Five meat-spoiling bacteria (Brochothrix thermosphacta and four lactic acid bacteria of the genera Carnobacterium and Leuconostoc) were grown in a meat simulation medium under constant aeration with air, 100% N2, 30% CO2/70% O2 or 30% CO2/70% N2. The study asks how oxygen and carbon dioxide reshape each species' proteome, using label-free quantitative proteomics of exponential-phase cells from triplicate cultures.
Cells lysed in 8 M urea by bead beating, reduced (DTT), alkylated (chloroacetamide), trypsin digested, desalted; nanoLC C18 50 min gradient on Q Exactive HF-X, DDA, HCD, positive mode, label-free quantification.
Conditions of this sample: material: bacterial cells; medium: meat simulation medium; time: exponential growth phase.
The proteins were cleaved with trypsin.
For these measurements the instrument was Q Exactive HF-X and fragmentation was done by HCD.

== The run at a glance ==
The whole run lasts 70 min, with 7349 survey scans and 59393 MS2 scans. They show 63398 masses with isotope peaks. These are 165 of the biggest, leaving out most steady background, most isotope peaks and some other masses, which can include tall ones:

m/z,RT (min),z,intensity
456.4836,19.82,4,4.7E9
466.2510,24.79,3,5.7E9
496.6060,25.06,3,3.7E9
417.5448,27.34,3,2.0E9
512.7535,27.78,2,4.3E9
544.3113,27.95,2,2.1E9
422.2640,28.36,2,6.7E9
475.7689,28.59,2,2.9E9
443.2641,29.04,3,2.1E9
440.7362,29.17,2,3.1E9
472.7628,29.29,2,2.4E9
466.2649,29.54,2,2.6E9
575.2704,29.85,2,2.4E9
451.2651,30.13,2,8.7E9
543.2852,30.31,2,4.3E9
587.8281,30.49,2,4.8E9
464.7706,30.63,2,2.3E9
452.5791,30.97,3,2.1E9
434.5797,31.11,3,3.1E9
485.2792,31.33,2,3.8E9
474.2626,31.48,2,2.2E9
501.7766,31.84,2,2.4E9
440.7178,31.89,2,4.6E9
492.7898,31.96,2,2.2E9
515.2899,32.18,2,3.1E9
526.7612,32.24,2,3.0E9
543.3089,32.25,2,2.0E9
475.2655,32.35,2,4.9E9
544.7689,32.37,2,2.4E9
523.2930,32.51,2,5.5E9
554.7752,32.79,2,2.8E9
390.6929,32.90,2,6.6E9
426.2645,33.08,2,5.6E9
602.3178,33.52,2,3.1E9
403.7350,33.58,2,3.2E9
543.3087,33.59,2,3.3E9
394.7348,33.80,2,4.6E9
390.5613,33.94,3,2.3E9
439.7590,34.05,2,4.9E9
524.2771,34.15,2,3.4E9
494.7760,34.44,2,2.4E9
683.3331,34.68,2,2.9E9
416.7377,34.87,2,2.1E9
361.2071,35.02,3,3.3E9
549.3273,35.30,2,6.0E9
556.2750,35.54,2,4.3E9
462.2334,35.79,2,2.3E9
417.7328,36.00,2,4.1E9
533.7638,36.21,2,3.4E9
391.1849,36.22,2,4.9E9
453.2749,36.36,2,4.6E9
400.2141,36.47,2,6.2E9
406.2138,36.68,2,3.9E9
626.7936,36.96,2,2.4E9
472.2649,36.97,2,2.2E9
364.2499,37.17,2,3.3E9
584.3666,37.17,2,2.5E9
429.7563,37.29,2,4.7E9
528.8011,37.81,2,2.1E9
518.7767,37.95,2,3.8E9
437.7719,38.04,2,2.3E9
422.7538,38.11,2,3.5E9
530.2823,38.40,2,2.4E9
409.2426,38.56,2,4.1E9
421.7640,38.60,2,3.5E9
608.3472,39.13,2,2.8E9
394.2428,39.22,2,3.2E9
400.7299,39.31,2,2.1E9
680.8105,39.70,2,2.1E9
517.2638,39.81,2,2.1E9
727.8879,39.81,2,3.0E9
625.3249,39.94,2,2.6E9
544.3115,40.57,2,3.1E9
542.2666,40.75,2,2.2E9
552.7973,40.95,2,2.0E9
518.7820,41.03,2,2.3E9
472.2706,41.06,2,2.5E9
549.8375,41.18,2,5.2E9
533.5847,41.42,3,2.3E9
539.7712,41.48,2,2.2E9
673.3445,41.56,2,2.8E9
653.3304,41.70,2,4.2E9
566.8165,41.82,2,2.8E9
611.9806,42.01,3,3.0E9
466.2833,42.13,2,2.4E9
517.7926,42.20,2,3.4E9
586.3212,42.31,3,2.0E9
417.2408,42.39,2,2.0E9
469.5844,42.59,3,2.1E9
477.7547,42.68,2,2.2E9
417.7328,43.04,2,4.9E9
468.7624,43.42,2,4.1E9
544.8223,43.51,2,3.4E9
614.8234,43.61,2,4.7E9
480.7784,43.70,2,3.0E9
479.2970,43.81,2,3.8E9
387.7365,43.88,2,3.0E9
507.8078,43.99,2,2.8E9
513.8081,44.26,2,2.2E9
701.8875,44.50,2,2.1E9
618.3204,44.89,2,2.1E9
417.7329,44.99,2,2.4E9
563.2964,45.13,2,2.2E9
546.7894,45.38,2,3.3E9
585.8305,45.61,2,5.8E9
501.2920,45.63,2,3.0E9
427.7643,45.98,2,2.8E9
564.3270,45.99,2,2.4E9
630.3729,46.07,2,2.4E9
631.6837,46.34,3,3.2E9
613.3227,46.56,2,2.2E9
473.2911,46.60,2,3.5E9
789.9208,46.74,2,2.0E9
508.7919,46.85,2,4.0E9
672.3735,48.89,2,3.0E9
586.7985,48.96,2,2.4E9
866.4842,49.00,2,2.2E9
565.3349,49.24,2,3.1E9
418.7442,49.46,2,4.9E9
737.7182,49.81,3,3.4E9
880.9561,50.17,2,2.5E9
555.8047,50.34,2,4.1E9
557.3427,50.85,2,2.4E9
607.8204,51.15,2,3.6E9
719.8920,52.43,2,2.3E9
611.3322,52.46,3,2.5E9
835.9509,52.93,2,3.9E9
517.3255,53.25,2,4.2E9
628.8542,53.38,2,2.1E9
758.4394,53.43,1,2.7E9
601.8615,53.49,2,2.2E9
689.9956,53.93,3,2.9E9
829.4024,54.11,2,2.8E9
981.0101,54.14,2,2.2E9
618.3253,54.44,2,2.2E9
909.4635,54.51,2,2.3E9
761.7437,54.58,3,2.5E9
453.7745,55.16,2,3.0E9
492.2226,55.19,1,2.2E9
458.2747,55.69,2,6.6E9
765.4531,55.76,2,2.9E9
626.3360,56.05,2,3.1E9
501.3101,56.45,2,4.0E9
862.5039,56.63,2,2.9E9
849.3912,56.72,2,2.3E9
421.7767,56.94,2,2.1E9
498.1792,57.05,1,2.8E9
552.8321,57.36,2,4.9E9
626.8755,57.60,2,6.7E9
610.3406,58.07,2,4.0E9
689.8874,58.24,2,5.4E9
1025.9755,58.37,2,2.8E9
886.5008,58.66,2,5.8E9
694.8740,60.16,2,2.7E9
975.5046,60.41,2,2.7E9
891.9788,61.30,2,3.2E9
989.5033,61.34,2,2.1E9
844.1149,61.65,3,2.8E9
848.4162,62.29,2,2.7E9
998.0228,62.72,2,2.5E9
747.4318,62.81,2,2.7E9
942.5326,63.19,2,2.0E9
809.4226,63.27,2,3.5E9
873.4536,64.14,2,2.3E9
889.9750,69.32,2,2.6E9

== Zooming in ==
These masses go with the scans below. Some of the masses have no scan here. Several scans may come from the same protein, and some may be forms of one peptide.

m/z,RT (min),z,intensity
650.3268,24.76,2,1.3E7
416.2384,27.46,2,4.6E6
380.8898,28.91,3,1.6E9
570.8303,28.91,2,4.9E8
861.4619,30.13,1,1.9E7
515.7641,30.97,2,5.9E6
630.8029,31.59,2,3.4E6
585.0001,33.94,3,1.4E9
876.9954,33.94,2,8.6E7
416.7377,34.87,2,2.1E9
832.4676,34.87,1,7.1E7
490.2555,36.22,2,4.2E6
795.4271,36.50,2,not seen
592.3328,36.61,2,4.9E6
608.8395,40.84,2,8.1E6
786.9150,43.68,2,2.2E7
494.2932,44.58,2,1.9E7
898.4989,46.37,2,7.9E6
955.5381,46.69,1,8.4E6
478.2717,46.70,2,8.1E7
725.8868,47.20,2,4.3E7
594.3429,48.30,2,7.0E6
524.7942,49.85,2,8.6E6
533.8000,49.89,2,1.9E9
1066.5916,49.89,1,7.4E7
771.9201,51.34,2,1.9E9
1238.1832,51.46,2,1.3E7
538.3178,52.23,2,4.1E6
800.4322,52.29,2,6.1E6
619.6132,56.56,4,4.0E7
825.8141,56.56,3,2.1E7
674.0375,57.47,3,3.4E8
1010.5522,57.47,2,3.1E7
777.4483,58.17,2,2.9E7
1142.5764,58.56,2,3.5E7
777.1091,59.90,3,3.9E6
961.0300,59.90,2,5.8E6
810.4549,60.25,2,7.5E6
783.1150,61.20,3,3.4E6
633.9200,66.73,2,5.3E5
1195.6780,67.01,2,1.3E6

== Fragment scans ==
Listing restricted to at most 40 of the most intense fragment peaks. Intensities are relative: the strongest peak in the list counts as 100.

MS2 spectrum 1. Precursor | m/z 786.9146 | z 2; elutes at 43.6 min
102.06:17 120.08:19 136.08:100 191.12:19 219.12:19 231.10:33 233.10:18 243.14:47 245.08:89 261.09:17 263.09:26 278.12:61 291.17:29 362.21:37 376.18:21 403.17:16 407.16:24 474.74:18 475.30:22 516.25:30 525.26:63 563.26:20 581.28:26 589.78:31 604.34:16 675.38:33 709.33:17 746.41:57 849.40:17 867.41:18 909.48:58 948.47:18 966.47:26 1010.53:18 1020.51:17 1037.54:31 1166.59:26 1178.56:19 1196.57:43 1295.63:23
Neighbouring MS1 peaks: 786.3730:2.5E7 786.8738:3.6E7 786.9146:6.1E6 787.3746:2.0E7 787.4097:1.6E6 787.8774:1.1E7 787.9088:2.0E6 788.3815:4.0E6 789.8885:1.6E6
Peaks accounted for: {"b4": 403.17, "b5": 516.25, "b9-H2O": 909.48, "imm(Y)": 136.08}
Rank 1: [Gln->pyro-Glu]-QGAYIVGVRPGDETK 60%

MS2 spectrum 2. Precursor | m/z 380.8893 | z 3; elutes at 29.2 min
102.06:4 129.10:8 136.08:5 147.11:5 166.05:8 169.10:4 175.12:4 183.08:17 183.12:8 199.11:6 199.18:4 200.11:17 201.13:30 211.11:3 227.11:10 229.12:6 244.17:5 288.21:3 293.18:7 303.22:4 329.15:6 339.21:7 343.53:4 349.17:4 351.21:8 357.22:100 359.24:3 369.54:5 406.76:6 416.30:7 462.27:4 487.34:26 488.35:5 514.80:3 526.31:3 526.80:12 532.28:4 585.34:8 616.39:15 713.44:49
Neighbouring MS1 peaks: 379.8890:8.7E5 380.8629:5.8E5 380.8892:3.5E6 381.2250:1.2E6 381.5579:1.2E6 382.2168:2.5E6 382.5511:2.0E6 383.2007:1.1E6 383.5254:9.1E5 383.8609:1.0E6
Peaks accounted for: {"y1": 147.11, "y2": 303.22, "y3": 416.30, "y4": 487.34, "y4++": 244.17, "y5": 616.39, "y6": 713.44, "y6++": 357.22, "y7++": 406.76, "b2": 200.11, "b3": 329.15, "y1-H2O": 129.10, "y8-H2O++": 462.27, "y9-H2O++": 526.31, "y9-NH3++": 526.80, "b2-NH3": 183.08, "internal-PE-CO": 199.11, "internal-EV-CO": 201.13, "internal-EV-H2O": 211.11, "internal-PE": 227.11, "internal-EV": 229.12, "imm(E)": 102.06}
Rank 1: AQEVPEAIRK 99%

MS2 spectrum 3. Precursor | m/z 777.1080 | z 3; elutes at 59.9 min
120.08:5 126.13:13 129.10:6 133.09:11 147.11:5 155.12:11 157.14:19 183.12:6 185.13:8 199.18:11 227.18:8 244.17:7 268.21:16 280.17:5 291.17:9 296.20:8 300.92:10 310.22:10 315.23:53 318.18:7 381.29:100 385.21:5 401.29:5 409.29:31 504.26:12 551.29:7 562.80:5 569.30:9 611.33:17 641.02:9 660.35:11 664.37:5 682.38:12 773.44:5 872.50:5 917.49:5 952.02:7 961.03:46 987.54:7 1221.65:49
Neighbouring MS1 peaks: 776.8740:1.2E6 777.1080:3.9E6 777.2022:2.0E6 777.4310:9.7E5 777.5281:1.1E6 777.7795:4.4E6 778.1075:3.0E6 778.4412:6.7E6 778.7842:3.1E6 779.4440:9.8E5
Peaks accounted for: {"y1": 147.11, "y4": 318.18, "y5": 504.26, "y7": 660.35, "y8": 773.44, "y9": 872.50, "y10": 987.54, "y11++": 562.80, "y12": 1221.65, "y12++": 611.33, "y19++": 961.03, "b2": 227.18, "b3": 310.22, "b4": 409.29, "y1-H2O": 129.10, "y19-H2O++": 952.02, "a2": 199.18, "a4": 381.29, "internal-T[Dehydrated]V-CO": 155.12, "internal-T[Dehydrated]V": 183.12, "internal-T[Dehydrated]VP": 280.17, "internal-IT[Dehydrated]V": 296.20, "internal-PTVS": 385.21}
Rank 1: LIT[Dehydrated]VPTVSTTIPHDVLGVWGGGK 65% or LITVPT[Dehydrated]VSTTIPHDVLGVWGGGK 5% or LITVPTVSTT[Dehydrated]IPHDVLGVWGGGK 5% or LITVPTVST[Dehydrated]TIPHDVLGVWGGGK 5%
Same sequence; the site is what is uncertain.

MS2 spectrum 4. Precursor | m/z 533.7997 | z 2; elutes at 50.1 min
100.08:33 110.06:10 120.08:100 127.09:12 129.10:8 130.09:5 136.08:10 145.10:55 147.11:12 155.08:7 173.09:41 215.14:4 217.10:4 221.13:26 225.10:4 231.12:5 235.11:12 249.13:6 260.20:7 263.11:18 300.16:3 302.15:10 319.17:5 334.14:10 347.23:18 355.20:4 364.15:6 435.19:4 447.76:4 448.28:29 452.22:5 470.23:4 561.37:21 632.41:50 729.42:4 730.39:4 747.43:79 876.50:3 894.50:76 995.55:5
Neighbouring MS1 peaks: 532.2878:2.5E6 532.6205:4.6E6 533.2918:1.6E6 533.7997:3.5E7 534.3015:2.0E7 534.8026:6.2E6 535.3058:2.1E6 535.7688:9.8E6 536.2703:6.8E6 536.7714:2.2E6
Peaks accounted for: {"y1": 147.11, "y2": 260.20, "y3": 347.23, "y4": 448.28, "y5": 561.37, "y6": 632.41, "y7": 747.43, "y8": 894.50, "y8++": 447.76, "y9": 995.55, "b2": 173.09, "b4": 435.19, "y1-H2O": 129.10, "y1-NH3": 130.09, "y7-H2O": 729.42, "y8-H2O": 876.50, "b2-H2O": 155.08, "b3-H2O": 302.15, "a2": 145.10, "internal-LT": 215.14, "internal-TF-CO": 221.13, "internal-TF-H2O": 231.12, "internal-FD-CO": 235.11, "internal-TF": 249.13, "internal-FD": 263.11, "internal-DAL": 300.16, "internal-FDA": 334.14, "internal-TFD": 364.15, "imm(F)": 120.08}
Rank 1: ATFDALTSLK 99%

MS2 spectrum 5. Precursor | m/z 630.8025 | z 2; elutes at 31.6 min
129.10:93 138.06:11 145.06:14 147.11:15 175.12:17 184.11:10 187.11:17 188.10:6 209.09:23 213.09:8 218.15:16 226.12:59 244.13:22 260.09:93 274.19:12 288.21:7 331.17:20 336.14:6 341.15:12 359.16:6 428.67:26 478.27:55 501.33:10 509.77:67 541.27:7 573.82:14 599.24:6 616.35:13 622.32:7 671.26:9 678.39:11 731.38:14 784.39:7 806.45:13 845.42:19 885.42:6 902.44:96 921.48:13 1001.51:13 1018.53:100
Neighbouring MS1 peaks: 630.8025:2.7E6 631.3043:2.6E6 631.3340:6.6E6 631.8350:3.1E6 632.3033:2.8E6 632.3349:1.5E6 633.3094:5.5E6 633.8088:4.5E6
Peaks accounted for: {"y1": 175.12, "y2": 274.19, "y5": 616.35, "y6": 731.38, "y7": 845.42, "y8": 902.44, "y9": 1001.51, "b2": 145.06, "b3": 260.09, "b4": 359.16, "y8-NH3": 885.42, "b4-H2O": 341.15, "a4": 331.17}
Rank 1: SGDVGNDDNIVR 99%
Probably co-isolated: DKPDQSLPYAK/2 at m/z 631.33, with y1 147.11, y2 218.15, b2 244.13, y4 478.27, y6 678.39, b7 784.39, y7 806.45, y8 921.48, y9 1018.53

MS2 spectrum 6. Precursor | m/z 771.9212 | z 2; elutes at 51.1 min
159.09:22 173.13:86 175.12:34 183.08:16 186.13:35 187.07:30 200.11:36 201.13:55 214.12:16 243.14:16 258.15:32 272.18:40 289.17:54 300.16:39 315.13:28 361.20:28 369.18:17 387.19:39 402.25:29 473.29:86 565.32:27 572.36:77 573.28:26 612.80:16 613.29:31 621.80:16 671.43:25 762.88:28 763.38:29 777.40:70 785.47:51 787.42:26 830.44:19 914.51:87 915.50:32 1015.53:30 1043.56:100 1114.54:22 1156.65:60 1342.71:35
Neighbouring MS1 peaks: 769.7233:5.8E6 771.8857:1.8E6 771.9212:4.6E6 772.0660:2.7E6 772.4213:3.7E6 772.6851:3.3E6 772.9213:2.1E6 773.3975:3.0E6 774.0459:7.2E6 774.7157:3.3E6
Peaks accounted for: {"y1": 175.12, "y2": 289.17, "y3": 402.25, "y4": 473.29, "y5": 572.36, "y6": 671.43, "y7": 785.47, "y9": 1043.56, "y10": 1156.65, "y12": 1342.71, "b2": 201.13, "b3": 258.15, "b4": 387.19, "b4-H2O": 369.18, "a2": 173.13, "internal-NV-CO": 186.13, "internal-GE": 187.07, "internal-NV": 214.12, "internal-EL": 243.14, "internal-LGE": 300.16}
Rank 1: SLGELEENVVAINR 99%

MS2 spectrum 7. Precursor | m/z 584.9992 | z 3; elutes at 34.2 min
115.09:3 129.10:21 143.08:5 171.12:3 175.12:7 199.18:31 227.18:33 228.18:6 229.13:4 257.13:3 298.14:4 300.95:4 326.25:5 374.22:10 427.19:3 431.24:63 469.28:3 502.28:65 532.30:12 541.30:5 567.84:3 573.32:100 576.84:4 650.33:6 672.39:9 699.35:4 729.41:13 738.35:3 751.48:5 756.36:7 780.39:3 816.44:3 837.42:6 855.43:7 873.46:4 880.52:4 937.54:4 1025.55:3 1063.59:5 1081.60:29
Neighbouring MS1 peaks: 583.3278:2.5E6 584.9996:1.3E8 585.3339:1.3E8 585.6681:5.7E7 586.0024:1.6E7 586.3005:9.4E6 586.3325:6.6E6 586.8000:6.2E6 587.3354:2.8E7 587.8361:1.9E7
Peaks accounted for: {"y1": 175.12, "y4": 374.22, "y5": 431.24, "y6": 502.28, "y7": 573.32, "y8": 672.39, "y9": 729.41, "y10": 816.44, "y11": 873.46, "y15++": 650.33, "b2": 227.18, "b3": 326.25, "b7": 751.48, "b8": 880.52, "b9": 937.54, "b9++": 469.28, "b11": 1081.60, "b11++": 541.30, "y2-NH3": 229.13, "b11-H2O": 1063.59, "b11-H2O++": 532.30, "a2": 199.18, "internal-AA-CO": 115.09, "internal-AA": 143.08, "internal-VA": 171.12, "internal-AAGG": 257.13, "internal-PAE": 298.14, "internal-PAEE": 427.19}
Rank 1: ILVKPAEEGSGVAAGGAAR 99%

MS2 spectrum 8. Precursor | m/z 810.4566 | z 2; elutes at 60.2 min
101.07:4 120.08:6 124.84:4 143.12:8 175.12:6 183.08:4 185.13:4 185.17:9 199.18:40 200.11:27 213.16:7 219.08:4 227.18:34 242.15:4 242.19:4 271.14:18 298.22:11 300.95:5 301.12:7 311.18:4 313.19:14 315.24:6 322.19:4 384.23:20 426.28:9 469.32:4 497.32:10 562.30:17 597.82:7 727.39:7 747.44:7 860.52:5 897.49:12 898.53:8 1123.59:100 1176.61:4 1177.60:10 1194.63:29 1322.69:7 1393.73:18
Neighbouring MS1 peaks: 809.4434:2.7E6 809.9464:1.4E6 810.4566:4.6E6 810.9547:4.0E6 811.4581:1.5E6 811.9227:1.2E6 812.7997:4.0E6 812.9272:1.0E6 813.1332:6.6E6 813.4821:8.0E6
Peaks accounted for: {"y1": 175.12, "y2": 322.19, "y5": 727.39, "y7": 897.49, "y9": 1123.59, "y9++": 562.30, "y10": 1194.63, "y10++": 597.82, "y11": 1322.69, "y12": 1393.73, "b2": 227.18, "b3": 298.22, "b4": 426.28, "b5": 497.32, "y10-H2O": 1176.61, "y10-NH3": 1177.60, "a2": 199.18, "a5": 469.32, "internal-IA": 185.13, "internal-AQ": 200.11, "internal-AQA": 271.14, "internal-IAQ": 313.19, "internal-IAQA": 384.23, "imm(Q)": 101.07, "imm(F)": 120.08}
Rank 1: IIAQAPEGLYEIFR 99%

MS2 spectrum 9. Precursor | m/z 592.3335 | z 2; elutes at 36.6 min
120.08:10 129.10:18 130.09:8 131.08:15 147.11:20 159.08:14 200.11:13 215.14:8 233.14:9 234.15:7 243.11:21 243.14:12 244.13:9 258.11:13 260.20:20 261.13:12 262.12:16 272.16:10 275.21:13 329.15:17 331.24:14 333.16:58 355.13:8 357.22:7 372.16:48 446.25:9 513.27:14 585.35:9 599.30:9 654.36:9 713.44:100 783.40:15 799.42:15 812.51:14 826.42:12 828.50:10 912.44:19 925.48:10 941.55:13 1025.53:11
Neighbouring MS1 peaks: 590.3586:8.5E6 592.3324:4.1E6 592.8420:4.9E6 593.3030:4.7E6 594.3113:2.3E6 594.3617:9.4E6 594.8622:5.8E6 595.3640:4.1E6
Peaks accounted for: {"y1": 147.11, "y6": 713.44, "y6++": 357.22, "y7": 812.51, "y8": 941.55, "b2": 243.11, "b3": 372.16, "y1-H2O": 129.10, "y1-NH3": 130.09, "b3-NH3": 355.13}
Rank 1: [Carbamyl]-AQEVPEAIRK 40%

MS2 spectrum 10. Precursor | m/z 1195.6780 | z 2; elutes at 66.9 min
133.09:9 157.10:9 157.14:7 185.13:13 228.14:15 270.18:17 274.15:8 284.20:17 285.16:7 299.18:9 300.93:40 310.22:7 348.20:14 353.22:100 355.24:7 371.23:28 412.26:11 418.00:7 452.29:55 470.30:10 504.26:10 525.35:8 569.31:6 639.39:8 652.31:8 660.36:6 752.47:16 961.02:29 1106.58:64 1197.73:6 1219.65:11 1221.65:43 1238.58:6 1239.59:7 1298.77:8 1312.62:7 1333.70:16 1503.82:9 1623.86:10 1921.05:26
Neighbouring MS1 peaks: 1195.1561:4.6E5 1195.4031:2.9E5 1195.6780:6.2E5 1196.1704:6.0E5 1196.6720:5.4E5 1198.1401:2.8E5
Peaks accounted for: {"y5": 504.26, "y7": 660.36, "y12": 1221.65, "y16": 1623.86, "y19": 1921.05, "y19++": 961.02, "b1": 157.10, "b2": 270.18, "b3": 371.23, "b4": 470.30, "y11-H2O": 1106.58, "b3-H2O": 353.22, "b4-H2O": 452.29}
Rank 1: [Carbamyl]-LITVPTVSTTIPHDVLGVWGGGK 40%

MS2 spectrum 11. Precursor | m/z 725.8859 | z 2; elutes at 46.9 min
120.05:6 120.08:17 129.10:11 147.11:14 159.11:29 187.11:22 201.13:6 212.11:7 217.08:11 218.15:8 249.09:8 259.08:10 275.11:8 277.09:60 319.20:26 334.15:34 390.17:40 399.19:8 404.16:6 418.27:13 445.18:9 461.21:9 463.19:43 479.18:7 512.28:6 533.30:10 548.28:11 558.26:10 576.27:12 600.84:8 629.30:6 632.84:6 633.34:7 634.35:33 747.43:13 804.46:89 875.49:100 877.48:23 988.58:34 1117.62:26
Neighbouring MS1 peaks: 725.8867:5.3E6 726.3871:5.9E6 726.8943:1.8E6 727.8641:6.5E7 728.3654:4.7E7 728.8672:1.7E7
Peaks accounted for: {"y1": 147.11, "y2": 218.15, "y3": 319.20, "y4": 418.27, "y5": 533.30, "y6": 634.35, "y7": 747.43, "y8": 804.46, "y9": 875.49, "y10": 988.58, "y11": 1117.62, "y12++": 632.84, "b2": 187.11, "b3": 334.15, "b4": 463.19, "b5": 576.27, "y1-H2O": 129.10, "y2-NH3": 201.13, "y12-CH4SO++": 600.84, "b4-CH4SO": 399.19, "b4-H2O": 445.18, "b5-CH4SO": 512.28, "b5-H2O": 558.26, "b6-H2O": 629.30, "a2": 159.11, "a5": 548.28, "internal-TD": 217.08, "internal-M[Oxidation]E-CO": 249.09, "internal-M[Oxidation]E-H2O": 259.08, "internal-M[Oxidation]E": 277.09, "internal-M[Oxidation]EL": 390.17, "internal-M[Oxidation]ELA": 461.21, "y12++ M+1": 633.34}
Rank 1: SVM[Oxidation]ELAGITDVTAK 99%

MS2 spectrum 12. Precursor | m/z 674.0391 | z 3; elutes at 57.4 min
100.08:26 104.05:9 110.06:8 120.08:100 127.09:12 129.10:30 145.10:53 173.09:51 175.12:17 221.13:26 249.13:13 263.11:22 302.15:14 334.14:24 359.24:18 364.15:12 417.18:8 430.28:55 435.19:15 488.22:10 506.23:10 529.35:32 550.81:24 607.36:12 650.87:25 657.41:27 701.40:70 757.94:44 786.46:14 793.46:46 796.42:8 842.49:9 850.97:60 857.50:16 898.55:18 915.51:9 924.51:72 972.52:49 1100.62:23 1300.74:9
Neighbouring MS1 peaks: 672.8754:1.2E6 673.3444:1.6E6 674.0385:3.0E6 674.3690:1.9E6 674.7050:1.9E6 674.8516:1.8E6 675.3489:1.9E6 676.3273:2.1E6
Against scan 4, this peptide measures about 953.51 Da heavier. Recurring here: that scan's b2 and b4. Shifted by that mass, divided by the ion's charge: that scan's y1 to 1100.62 (y10 here), y3 to 1300.74 (y12 here), y8++ to 924.51 (y17++ here).
Peaks accounted for: {"y1": 175.12, "y3": 359.24, "y4": 430.28, "y5": 529.35, "y6": 657.41, "y7": 786.46, "y8": 857.50, "y9": 972.52, "y10": 1100.62, "y10++": 550.81, "y11++": 607.36, "y12": 1300.74, "y12++": 650.87, "y13++": 701.40, "y14++": 757.94, "y15++": 793.46, "y16++": 850.97, "y17++": 924.51, "b2": 173.09, "b4": 435.19, "b5": 506.23, "y17-H2O++": 915.51, "b3-H2O": 302.15, "b4-H2O": 417.18, "b5-H2O": 488.22, "a2": 145.10, "internal-TF-CO": 221.13, "internal-TF": 249.13, "internal-FD": 263.11, "internal-FDA": 334.14, "internal-TFD": 364.15, "imm(F)": 120.08}
Rank 1: ATFDALTSLKDAEQVAALR 99%

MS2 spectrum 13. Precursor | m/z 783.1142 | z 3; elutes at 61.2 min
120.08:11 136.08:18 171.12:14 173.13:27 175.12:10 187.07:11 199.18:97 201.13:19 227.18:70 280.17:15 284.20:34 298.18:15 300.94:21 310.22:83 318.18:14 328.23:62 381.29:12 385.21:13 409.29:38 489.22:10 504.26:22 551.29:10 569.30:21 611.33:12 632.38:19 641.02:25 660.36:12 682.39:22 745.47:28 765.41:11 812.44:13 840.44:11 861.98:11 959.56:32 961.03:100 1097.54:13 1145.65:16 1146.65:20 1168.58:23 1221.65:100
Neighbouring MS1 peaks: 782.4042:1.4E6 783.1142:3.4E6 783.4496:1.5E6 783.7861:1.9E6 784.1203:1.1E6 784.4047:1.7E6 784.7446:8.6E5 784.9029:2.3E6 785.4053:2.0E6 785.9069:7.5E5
Peaks accounted for: {"y4": 318.18, "y5": 504.26, "y12": 1221.65, "y12++": 611.33, "y16++": 812.44, "y17++": 861.98, "y19++": 961.03, "b2": 227.18, "b3": 328.23, "b3-H2O": 310.22, "b4-H2O": 409.29, "a2": 199.18, "internal-TV-CO": 173.13, "internal-TV": 201.13, "internal-TVP-H2O": 280.17, "internal-TVP": 298.18, "internal-PTVS": 385.21}
Rank 1: LITVPTVSTTIPHDVLGVWGGGK 90%
Probably co-isolated: LGLLAQEFFEQAAK/2 at m/z 782.93, with b2 171.12, b3 284.20, y7 840.44, y9 1097.54, y10 1168.58

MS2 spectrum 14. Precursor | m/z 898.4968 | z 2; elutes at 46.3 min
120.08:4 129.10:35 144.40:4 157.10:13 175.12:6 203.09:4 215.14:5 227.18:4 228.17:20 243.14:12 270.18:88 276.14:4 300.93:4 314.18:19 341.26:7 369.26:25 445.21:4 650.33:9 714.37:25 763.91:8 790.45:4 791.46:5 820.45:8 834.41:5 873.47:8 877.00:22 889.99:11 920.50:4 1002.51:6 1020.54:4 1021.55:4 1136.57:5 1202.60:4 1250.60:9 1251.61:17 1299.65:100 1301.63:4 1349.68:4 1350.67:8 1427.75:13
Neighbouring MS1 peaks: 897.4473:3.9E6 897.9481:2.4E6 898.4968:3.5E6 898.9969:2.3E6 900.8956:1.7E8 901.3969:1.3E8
Peaks accounted for: {"y1": 175.12, "y11": 873.47, "y12": 1002.51, "y14": 1202.60, "y15": 1299.65, "y15++": 650.33, "y16": 1427.75, "y16++": 714.37, "y17++": 763.91, "y18++": 820.45, "b1": 157.10, "b2": 270.18, "b3": 369.26, "a1": 129.10, "a3": 341.26, "p-NH3++": 889.99, "internal-VK": 228.17}
Rank 1: [Carbamyl]-ILVKPAEEGSGVAAGGAAR 35%

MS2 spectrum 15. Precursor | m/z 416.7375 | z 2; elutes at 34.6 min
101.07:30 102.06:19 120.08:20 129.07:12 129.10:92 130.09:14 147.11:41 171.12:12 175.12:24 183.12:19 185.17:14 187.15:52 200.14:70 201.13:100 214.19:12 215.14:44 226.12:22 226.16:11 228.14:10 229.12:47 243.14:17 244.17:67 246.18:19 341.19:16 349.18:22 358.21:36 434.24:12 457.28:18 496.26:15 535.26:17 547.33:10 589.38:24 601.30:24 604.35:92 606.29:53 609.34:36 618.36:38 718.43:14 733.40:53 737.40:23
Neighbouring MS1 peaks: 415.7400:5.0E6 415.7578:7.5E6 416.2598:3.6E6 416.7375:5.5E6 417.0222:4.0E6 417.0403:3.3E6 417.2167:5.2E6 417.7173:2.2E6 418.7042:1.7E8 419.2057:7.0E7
Peaks accounted for: {"y1": 147.11, "y2": 244.17, "y3": 358.21, "y4": 457.28, "y5": 604.35, "y6": 733.40, "b2": 229.12, "y1-H2O": 129.10, "y1-NH3": 130.09, "y2-H2O": 226.16, "y3-NH3": 341.19, "a2": 201.13, "imm(E)": 102.06, "imm(F)": 120.08}
Rank 1: VEFVNPK 99%

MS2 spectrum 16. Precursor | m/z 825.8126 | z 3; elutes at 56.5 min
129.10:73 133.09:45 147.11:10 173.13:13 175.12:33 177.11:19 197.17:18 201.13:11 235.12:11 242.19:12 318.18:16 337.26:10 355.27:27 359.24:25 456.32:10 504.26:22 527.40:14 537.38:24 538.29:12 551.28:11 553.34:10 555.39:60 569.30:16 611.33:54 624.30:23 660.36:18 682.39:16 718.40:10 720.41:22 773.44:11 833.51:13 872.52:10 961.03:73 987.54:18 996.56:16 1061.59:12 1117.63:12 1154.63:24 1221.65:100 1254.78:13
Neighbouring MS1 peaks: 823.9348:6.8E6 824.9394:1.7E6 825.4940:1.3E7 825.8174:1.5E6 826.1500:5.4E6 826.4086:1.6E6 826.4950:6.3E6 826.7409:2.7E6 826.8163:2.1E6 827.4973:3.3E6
Against scan 13, the neutral mass is about 128.10 Da heavier. Shared peaks include scan 13's y4, y5, y12, y12++ and y19++. Moved by the same mass: scan 13's b2 to 355.27 (b3 here), b3 to 456.32 (b4 here).
Peaks accounted for: {"y1": 147.11, "y4": 318.18, "y5": 504.26, "y7": 660.36, "y8": 773.44, "y9": 872.52, "y10": 987.54, "y12": 1221.65, "y12++": 611.33, "y14++": 718.40, "y19++": 961.03, "y22++": 1117.63, "b2": 242.19, "b3": 355.27, "b4": 456.32, "b5": 555.39, "b12": 1254.78, "y1-H2O": 129.10, "b3-H2O": 337.26, "b5-H2O": 537.38, "a5": 527.40, "internal-TV-CO": 173.13, "internal-TV": 201.13, "internal-PH": 235.12}
Rank 1: KLITVPTVSTTIPHDVLGVWGGGK 99%

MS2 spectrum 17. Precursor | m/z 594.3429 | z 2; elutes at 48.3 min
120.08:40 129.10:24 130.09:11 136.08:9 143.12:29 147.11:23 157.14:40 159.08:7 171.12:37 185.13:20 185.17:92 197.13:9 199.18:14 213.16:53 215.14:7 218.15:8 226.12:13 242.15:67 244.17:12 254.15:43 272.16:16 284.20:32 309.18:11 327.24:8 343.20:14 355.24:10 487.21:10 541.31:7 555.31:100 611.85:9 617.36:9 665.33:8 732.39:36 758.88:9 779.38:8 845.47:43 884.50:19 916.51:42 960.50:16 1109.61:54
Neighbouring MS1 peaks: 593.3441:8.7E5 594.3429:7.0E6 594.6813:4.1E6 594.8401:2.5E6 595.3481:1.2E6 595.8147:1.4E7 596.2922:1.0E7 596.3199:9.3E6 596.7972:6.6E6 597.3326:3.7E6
Peaks accounted for: {"y9": 960.50, "b4": 355.24, "b9": 884.50, "a2": 199.18}
Rank 1: IIAGTARSNQR isolated at M+1 50%

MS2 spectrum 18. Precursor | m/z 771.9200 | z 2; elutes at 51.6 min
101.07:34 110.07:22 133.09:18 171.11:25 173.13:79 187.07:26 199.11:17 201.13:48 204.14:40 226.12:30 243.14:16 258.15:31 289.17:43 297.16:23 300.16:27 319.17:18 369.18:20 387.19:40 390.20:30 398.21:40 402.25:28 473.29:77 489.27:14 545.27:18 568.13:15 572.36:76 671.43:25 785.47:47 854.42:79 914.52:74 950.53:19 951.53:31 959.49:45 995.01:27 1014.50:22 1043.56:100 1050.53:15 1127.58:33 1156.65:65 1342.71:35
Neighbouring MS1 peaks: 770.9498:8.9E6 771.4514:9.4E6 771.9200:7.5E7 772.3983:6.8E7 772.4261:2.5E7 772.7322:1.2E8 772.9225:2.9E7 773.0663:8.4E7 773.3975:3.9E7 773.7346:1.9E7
The same precursor as scan 6 and at about the same time. The peaks in common include that scan's y3, y4, y5, y6, y7, y9, y10 and y12.
Peaks accounted for: {"y2": 289.17, "y3": 402.25, "y4": 473.29, "y5": 572.36, "y6": 671.43, "y7": 785.47, "y8": 914.52, "y9": 1043.56, "y10": 1156.65, "y12": 1342.71, "b2": 201.13, "b3": 258.15, "b4": 387.19, "b4-H2O": 369.18, "a2": 173.13, "internal-LG": 171.11, "internal-GE": 187.07, "internal-EL": 243.14, "internal-LGE": 300.16}
Rank 1: SLGELEENVVAINR 99%

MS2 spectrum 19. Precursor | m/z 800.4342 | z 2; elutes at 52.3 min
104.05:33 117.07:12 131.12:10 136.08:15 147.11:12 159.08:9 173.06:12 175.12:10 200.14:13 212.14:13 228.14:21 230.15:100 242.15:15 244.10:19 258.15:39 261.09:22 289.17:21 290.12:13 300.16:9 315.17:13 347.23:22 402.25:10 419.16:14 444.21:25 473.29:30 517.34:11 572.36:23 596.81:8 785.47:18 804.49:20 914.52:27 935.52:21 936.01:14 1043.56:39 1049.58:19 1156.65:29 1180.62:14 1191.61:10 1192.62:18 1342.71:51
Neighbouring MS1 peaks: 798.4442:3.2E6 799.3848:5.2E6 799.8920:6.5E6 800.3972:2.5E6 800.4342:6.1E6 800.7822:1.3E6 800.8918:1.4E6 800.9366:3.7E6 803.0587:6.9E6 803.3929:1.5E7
Against scan 6, the neutral mass is about 57.03 Da heavier. Recurring here: scan 6's y2, y3, y4, y5, y7, y9, y10 and y12. Moved by the same mass: that scan's b2 to 258.15, b3 to 315.17.
Peaks accounted for: {"y1": 175.12, "y2": 289.17, "y3": 402.25, "y4": 473.29, "y5": 572.36, "y7": 785.47, "y8": 914.52, "y9": 1043.56, "y10": 1156.65, "y12": 1342.71, "b2": 258.15, "b3": 315.17, "a1": 117.07, "a2": 230.15, "internal-IN-CO": 200.14, "internal-IN": 228.14, "internal-EN": 244.10, "internal-LGE": 300.16}
Rank 1: [Carbamidomethyl]-SLGELEENVVAINR 50%

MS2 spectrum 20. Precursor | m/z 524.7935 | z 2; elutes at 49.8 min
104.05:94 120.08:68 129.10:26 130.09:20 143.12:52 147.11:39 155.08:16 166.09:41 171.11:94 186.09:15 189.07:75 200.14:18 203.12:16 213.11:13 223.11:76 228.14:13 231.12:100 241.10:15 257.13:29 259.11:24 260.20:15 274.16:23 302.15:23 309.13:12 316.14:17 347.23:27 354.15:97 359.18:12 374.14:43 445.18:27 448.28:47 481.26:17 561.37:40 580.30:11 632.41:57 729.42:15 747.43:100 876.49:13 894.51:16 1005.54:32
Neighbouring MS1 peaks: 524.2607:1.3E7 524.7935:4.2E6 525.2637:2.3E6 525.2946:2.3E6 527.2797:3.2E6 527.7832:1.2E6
Against scan 4, the neutral mass is about 18.01 Da lighter. Recurring here: scan 4's y1, y2, y3, y4, y5, y6, y7 and y8. Moved by the same mass: that scan's b2 to 155.08.
Peaks accounted for: {"y1": 147.11, "y2": 260.20, "y3": 347.23, "y4": 448.28, "y5": 561.37, "y6": 632.41, "y7": 747.43, "y8": 894.51, "b2": 155.08, "b3": 302.15, "y1-H2O": 129.10, "y1-NH3": 130.09, "y7-H2O": 729.42, "y8-H2O": 876.49, "a3": 274.16, "imm(F)": 120.08}
Rank 1: AT[Dehydrated]FDALTSLK 75% or ATFD[Dehydrated]ALTSLK 10%
Same sequence; the site is what is uncertain.

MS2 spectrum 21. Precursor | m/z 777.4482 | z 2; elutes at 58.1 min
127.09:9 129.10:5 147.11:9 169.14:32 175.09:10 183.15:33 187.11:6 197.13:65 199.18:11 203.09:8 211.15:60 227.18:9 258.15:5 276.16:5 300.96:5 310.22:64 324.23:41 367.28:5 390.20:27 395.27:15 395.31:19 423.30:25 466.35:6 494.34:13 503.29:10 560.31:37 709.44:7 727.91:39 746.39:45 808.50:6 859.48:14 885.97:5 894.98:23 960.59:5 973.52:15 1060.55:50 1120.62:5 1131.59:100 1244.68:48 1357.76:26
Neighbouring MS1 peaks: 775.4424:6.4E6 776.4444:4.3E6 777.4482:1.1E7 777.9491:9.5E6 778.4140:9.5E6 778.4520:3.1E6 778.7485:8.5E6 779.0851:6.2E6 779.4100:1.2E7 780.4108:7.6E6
Peaks accounted for: {"y1": 147.11, "y2": 276.16, "y3": 390.20, "y4": 503.29, "y5": 560.31, "y6": 746.39, "y7": 859.48, "y8": 973.52, "y9": 1060.55, "y10": 1131.59, "y11": 1244.68, "y12": 1357.76, "y13++": 727.91, "b2": 197.13, "b3": 310.22, "b4": 423.30, "b5": 494.34, "b8": 808.50, "y1-H2O": 129.10, "y2-H2O": 258.15, "a2": 169.14, "a4": 395.31, "a5": 466.35, "internal-PL-CO": 183.15, "internal-LI-CO": 199.18, "internal-PL": 211.15, "internal-LI": 227.18, "internal-PLI": 324.23, "internal-PLIA": 395.27}
Rank 1: VPLIASNIWGLNEK 99%

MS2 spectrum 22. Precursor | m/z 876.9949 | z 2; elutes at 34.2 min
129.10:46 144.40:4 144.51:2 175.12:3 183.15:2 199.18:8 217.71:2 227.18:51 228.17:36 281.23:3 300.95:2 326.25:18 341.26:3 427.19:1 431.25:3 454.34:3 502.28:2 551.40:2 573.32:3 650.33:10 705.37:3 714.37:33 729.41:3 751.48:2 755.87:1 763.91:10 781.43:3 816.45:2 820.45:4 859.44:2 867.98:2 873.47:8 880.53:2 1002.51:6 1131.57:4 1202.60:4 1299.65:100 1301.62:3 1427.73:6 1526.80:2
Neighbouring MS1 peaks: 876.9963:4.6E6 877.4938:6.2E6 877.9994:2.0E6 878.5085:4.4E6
The same neutral mass as scan 7, at another charge and at about the same time. The peaks in common include scan 7's y1, y5, y6, y7, y9, y10, y11 and y15++.
Peaks accounted for: {"y1": 175.12, "y5": 431.25, "y6": 502.28, "y7": 573.32, "y9": 729.41, "y10": 816.45, "y11": 873.47, "y12": 1002.51, "y14": 1202.60, "y15": 1299.65, "y15++": 650.33, "y16": 1427.73, "y16++": 714.37, "y17++": 763.91, "y18++": 820.45, "b2": 227.18, "b3": 326.25, "b4": 454.34, "b5": 551.40, "b7": 751.48, "b8": 880.53, "y16-H2O++": 705.37, "b18-NH3++": 781.43, "a2": 199.18, "internal-VK": 228.17, "internal-LVK": 341.26, "internal-PAEE": 427.19}
Rank 1: ILVKPAEEGSGVAAGGAAR 99%

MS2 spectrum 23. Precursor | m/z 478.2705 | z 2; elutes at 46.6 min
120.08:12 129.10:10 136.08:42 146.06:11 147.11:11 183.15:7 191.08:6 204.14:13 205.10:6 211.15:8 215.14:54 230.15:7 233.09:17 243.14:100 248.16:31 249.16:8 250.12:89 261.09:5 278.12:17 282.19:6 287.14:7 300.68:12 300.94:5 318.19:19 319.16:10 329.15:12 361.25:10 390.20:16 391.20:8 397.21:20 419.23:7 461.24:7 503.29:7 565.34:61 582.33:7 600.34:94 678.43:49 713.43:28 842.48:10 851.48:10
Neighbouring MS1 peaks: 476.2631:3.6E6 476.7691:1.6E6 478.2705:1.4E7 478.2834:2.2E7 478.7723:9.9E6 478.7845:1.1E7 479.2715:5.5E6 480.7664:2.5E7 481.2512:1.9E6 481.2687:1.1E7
Peaks accounted for: {"y1": 147.11, "y2": 248.16, "y3": 361.25, "y5": 565.34, "y6": 678.43, "b2": 278.12, "b3": 391.20, "y1-H2O": 129.10, "y2-H2O": 230.15, "b2-NH3": 261.09, "a2": 250.12, "internal-IGF": 318.19, "internal-GFIT": 419.23, "imm(F)": 120.08, "imm(Y)": 136.08}
Rank 1: NYIGFITK 99%
Probably co-isolated: IEIPLADGK/2 at m/z 478.28, with y2 204.14, b2 243.14, y3 319.16, y4 390.20, y5 503.29, y6 600.34, y7 713.43, y8 842.48

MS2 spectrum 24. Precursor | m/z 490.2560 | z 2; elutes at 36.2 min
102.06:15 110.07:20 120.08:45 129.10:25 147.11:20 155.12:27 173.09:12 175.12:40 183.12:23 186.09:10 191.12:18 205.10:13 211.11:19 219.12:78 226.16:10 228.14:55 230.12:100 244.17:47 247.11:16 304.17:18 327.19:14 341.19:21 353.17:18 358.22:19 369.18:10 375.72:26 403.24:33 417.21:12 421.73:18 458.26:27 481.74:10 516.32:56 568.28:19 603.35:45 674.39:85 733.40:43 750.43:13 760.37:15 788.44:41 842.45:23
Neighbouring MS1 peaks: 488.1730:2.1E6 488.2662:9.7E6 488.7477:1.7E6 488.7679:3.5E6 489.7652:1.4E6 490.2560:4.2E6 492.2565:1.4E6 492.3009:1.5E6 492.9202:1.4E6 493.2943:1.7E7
Compared with scan 15, the neutral mass is about 147.04 Da heavier. The peaks in common include scan 15's y1, y2, y3 and y6.
Peaks accounted for: {"y1": 147.11, "y2": 244.17, "y3": 358.22, "y6": 733.40, "b2": 247.11, "y1-H2O": 129.10, "y2-H2O": 226.16, "y3-NH3": 341.19, "b2-CH4SO": 183.12, "a2": 219.12, "p-CH4SO++": 458.26, "p-NH3++": 481.74, "imm(E)": 102.06, "imm(F)": 120.08}
Rank 1: M[Oxidation]VEFVNPK 99%

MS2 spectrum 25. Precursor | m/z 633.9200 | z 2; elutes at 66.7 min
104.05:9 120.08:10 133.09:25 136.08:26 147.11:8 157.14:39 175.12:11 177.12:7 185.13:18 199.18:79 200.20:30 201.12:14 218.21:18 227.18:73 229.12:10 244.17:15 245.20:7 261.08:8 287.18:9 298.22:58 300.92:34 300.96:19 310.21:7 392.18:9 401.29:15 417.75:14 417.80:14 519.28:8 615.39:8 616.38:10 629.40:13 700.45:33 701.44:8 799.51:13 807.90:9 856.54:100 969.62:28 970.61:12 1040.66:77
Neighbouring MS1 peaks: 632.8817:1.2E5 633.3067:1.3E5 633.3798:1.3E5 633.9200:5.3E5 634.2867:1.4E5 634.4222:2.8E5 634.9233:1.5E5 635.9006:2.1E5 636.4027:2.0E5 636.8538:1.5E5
Peaks accounted for: {"y1": 175.12, "y3": 401.29, "y5": 629.40, "y6": 700.45, "y7": 799.51, "y8": 856.54, "y9": 969.62, "y10": 1040.66, "b2": 227.18, "b3": 298.22, "a2": 199.18, "internal-IA-CO": 157.14, "internal-IA": 185.13, "internal-LD-CO": 201.12, "internal-LD": 229.12}
Rank 1: LIAIGVALDLIR 99%

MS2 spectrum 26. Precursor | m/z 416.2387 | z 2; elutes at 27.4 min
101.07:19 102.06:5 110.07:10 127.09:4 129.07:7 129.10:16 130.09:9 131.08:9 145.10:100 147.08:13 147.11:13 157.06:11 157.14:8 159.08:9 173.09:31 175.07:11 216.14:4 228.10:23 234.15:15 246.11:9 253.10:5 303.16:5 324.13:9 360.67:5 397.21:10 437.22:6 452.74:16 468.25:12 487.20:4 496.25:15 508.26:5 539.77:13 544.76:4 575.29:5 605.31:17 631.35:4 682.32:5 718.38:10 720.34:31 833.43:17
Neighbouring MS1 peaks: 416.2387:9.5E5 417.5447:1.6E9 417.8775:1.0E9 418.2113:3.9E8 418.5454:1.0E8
Peaks accounted for: {"y1": 147.11, "y5": 631.35, "y6": 718.38, "y1-H2O": 129.10, "y1-NH3": 130.09}
Rank 1: LSENLQK 90%

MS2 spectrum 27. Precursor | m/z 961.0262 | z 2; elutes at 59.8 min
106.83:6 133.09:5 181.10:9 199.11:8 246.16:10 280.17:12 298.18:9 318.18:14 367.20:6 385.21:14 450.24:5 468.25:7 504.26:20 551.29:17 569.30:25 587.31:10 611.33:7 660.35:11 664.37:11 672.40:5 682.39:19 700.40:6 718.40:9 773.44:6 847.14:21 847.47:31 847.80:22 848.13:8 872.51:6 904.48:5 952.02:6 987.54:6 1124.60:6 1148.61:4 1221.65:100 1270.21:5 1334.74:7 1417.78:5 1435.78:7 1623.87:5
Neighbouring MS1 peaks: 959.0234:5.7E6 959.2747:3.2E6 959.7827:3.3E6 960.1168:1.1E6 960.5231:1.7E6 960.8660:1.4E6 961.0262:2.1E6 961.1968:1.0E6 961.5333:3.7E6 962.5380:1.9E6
Compared with scan 13, this peptide measures about 426.28 Da lighter. The peaks in common include that scan's y4, y5, y12 and y12++.
Peaks accounted for: {"y4": 318.18, "y5": 504.26, "y7": 660.35, "y8": 773.44, "y9": 872.51, "y10": 987.54, "y11": 1124.60, "y12": 1221.65, "y12++": 611.33, "y13": 1334.74, "y14": 1435.78, "y14++": 718.40, "y16": 1623.87, "b2": 199.11, "b3": 298.18, "b4": 385.21, "b6": 587.31, "b7": 700.40, "b11": 1148.61, "b14": 1417.78, "b2-H2O": 181.10, "b3-H2O": 280.17, "b4-H2O": 367.20, "b5-H2O": 468.25, "b6-H2O": 569.30, "b7-H2O": 682.39, "a7": 672.40, "p-H2O++": 952.02}
Rank 1: PTVSTTIPHDVLGVWGGGK 99%

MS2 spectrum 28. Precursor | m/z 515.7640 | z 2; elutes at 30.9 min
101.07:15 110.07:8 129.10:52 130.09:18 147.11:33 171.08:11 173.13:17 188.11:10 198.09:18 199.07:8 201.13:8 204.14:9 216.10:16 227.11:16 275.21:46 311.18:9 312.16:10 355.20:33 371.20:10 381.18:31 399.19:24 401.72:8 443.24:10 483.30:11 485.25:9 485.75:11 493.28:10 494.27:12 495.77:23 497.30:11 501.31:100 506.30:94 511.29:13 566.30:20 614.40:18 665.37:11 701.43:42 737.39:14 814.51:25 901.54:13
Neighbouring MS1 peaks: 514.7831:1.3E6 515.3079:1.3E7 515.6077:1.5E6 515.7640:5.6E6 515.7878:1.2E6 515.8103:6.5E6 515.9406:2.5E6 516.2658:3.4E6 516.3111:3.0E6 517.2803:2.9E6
Peaks accounted for: {"y1": 147.11, "y2": 204.14, "y6": 566.30, "y7": 665.37, "y8++": 401.72, "y1-H2O": 129.10, "y1-NH3": 130.09, "imm(Q)": 101.07, "imm(H)": 110.07}
Rank 1: [Carbamyl]-QGHVGFGTGK 35%

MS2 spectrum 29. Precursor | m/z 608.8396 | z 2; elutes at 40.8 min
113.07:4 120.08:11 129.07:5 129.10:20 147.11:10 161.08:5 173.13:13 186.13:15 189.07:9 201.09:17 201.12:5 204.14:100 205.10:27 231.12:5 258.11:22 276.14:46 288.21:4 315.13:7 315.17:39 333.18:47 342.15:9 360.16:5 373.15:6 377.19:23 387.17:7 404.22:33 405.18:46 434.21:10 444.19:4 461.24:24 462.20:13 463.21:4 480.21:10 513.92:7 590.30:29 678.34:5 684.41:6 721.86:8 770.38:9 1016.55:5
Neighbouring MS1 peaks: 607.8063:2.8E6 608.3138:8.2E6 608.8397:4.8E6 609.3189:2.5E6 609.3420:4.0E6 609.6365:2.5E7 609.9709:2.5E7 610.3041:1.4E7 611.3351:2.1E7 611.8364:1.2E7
Peaks accounted for: no assignments
Rank 1: unassigned

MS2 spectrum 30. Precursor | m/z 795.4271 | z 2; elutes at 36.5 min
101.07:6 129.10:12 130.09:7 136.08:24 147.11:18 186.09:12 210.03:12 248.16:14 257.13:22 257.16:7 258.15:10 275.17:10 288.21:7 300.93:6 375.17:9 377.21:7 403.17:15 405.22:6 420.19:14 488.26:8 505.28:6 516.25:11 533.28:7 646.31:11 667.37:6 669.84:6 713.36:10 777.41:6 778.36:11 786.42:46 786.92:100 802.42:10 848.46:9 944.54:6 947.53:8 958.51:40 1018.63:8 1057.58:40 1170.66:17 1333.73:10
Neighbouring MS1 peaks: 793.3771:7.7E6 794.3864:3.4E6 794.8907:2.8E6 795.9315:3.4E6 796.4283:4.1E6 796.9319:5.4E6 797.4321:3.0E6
Peaks accounted for: {"y1": 147.11, "y2": 248.16, "y3": 377.21, "y6": 646.31, "y7": 802.42, "y9": 958.51, "y10": 1057.58, "y11": 1170.66, "y12": 1333.73, "y12++": 667.37, "b2": 186.09, "b3": 257.13, "b4": 420.19, "b5": 533.28, "b9": 944.54, "y1-H2O": 129.10, "y1-NH3": 130.09, "b4-NH3": 403.17, "b5-NH3": 516.25, "b14-H2O++": 713.36, "a1": 101.07, "a5": 505.28, "p-H2O++": 786.42, "p-NH3++": 786.92, "internal-GAYI": 405.22, "imm(Y)": 136.08}
Rank 1: QGAYIVGVRPGDETK 99%

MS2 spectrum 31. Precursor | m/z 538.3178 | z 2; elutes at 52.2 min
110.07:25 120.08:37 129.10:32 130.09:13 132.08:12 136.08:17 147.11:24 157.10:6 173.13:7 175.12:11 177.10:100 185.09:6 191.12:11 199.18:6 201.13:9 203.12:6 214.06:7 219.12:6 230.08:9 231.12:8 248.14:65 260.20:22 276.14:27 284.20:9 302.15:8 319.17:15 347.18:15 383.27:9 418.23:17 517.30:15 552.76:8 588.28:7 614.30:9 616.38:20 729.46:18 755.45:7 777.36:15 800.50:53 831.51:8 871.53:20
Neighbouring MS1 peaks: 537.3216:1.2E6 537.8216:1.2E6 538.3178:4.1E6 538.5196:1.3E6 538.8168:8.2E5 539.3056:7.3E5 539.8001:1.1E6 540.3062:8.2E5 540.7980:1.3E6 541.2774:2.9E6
Peaks accounted for: {"y1": 147.11, "y3": 319.17, "y4": 418.23, "y5": 517.30, "y6": 616.38, "y7": 729.46, "y8": 800.50, "y9": 871.53, "b2": 276.14, "b3": 347.18, "y1-H2O": 129.10, "y1-NH3": 130.09, "a1": 177.10, "a2": 248.14, "internal-VG": 157.10, "internal-ALV": 284.20, "internal-ALVV": 383.27, "imm(F)": 120.08}
Rank 1: [Carbamidomethyl]-FAALVVVGDK 85%

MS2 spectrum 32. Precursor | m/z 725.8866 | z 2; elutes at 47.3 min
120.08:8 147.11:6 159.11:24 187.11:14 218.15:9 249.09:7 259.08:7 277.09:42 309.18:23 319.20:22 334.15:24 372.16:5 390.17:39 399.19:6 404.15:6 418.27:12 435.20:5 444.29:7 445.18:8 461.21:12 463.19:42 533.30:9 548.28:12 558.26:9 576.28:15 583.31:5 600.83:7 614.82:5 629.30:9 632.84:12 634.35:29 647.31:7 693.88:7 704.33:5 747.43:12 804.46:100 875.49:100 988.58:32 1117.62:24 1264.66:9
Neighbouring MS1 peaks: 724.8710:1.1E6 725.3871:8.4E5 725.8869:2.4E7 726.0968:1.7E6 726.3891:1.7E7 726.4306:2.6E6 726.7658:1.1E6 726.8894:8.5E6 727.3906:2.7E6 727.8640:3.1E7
The same precursor as scan 11 and at about the same time. Recurring here: scan 11's y5, y6, y7, y8, y9, y10, y11 and y12++.
Peaks accounted for: {"y1": 147.11, "y2": 218.15, "y3": 319.20, "y4": 418.27, "y5": 533.30, "y6": 634.35, "y7": 747.43, "y8": 804.46, "y9": 875.49, "y10": 988.58, "y11": 1117.62, "y12": 1264.66, "y12++": 632.84, "b2": 187.11, "b3": 334.15, "b4": 463.19, "b5": 576.28, "b6": 647.31, "b7": 704.33, "y12-CH4SO++": 600.83, "b4-CH4SO": 399.19, "b4-H2O": 445.18, "b5-H2O": 558.26, "b6-CH4SO": 583.31, "b6-H2O": 629.30, "a2": 159.11, "a4": 435.20, "a5": 548.28, "p-CH4SO++": 693.88, "internal-M[Oxidation]E-CO": 249.09, "internal-M[Oxidation]E-H2O": 259.08, "internal-M[Oxidation]E": 277.09, "internal-M[Oxidation]EL-H2O": 372.16, "internal-M[Oxidation]EL": 390.17, "internal-M[Oxidation]ELA": 461.21}
Rank 1: SVM[Oxidation]ELAGITDVTAK 99%

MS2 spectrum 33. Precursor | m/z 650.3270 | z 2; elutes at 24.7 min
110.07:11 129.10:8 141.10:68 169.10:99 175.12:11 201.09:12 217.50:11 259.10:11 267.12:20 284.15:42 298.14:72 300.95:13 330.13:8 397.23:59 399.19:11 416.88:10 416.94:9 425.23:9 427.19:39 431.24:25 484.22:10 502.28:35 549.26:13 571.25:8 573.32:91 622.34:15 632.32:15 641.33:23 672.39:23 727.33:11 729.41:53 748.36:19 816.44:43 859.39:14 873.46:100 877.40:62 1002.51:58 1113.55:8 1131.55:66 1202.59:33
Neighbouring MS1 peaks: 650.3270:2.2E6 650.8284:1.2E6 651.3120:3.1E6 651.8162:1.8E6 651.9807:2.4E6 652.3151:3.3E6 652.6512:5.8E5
Against scan 22, the neutral mass is about 453.34 Da lighter. The peaks in common include that scan's y5, y6, y7, y9, y10, y11, y12 and y14. Moved by the same mass: that scan's b7 to 298.14 (b3 here), b8 to 427.19 (b4 here).
Peaks accounted for: {"y1": 175.12, "y5": 431.24, "y6": 502.28, "y7": 573.32, "y8": 672.39, "y9": 729.41, "y10": 816.44, "y11": 873.46, "y12": 1002.51, "y13": 1131.55, "y14": 1202.59, "b2": 169.10, "b3": 298.14, "b4": 427.19, "b8": 727.33, "y13-H2O": 1113.55, "a2": 141.10, "a4": 399.19, "p-H2O++": 641.33, "internal-AE": 201.09, "internal-EE": 259.10, "internal-AEE": 330.13}
Rank 1: PAEEGSGVAAGGAAR 99%

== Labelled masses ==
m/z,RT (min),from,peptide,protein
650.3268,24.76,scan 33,PAEEGSGVAAGGAAR,rpsE
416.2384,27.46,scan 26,LSENLQK,secY
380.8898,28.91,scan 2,AQEVPEAIRK,rpsE
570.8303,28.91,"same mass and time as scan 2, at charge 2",AQEVPEAIRK,rpsE
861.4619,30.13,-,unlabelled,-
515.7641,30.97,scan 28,[Carbamyl]-QGHVGFGTGK (only a guess),"rpsE, if the peptide is right"
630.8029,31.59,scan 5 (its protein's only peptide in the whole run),SGDVGNDDNIVR,Uncharacterized protein (A0A9Q3XTG8) (rests on one peptide)
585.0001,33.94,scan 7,ILVKPAEEGSGVAAGGAAR,rpsE
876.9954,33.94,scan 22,ILVKPAEEGSGVAAGGAAR,rpsE
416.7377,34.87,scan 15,VEFVNPK,rpsE
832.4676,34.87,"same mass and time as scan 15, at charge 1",VEFVNPK,rpsE
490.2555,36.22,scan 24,M[Oxidation]VEFVNPK,rpsE
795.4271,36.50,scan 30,QGAYIVGVRPGDETK,secY
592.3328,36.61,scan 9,[Carbamyl]-AQEVPEAIRK (only a guess),"rpsE, if the peptide is right"
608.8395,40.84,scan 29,unlabelled,-
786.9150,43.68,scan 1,[Gln->pyro-Glu]-QGAYIVGVRPGDETK (uncertain),"secY, if the peptide is right"
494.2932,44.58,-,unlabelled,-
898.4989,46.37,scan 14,[Carbamyl]-ILVKPAEEGSGVAAGGAAR (only a guess),"rpsE, if the peptide is right"
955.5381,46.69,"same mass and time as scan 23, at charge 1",NYIGFITK,secY
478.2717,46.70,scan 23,NYIGFITK,secY
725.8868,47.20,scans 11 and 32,SVM[Oxidation]ELAGITDVTAK,rpsE
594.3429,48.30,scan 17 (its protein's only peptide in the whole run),IIAGTARSNQR isolated at M+1 (uncertain),"Uncharacterized protein (A0A9Q3XTG8), if the peptide is right (rests on one peptide)"
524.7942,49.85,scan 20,AT[Dehydrated]FDALTSLK (site uncertain),rpsE
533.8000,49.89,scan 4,ATFDALTSLK,rpsE
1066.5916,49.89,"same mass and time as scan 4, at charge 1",ATFDALTSLK,rpsE
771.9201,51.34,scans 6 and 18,SLGELEENVVAINR,rpsE
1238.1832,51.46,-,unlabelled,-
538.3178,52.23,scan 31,[Carbamidomethyl]-FAALVVVGDK,rpsE
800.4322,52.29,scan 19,[Carbamidomethyl]-SLGELEENVVAINR (uncertain),"rpsE, if the peptide is right"
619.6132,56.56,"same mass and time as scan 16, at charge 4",KLITVPTVSTTIPHDVLGVWGGGK,rpsE
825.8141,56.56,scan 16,KLITVPTVSTTIPHDVLGVWGGGK,rpsE
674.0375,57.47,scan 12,ATFDALTSLKDAEQVAALR,rpsE
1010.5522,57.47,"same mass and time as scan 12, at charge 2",ATFDALTSLKDAEQVAALR,rpsE
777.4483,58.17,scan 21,VPLIASNIWGLNEK,secY
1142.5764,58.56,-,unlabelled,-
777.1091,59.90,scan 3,LIT[Dehydrated]VPTVSTTIPHDVLGVWGGGK (site uncertain),rpsE
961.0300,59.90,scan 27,PTVSTTIPHDVLGVWGGGK,rpsE
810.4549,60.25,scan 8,IIAQAPEGLYEIFR,secY
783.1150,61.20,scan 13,LITVPTVSTTIPHDVLGVWGGGK,rpsE
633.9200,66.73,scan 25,LIAIGVALDLIR,secY
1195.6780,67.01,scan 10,[Carbamyl]-LITVPTVSTTIPHDVLGVWGGGK (only a guess),"rpsE, if the peptide is right"

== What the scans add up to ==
- Scans 2, 3, 4, 6, 7, 11, 12, 13, 15, 16, 18, 20, 22, 24, 27, 31, 32 and 33: 13 peptides of Small ribosomal subunit protein uS5 (rpsE, A0A9Q3SWX0). These scans cover residues 1-22, 35-44, 55-64, 72-128 and 141-159 of its 168 residues. Scans 9, 10, 14, 19 and 28 may belong here too.
- Scans 8, 21, 23, 25, 26 and 30: 6 peptides of Protein translocase subunit SecY (secY, A0A9Q3SWA0). These scans cover residues 188-201, 338-359, 383-396, 405-416 and 426-433 of its 444 residues. Scan 1 may belong here too.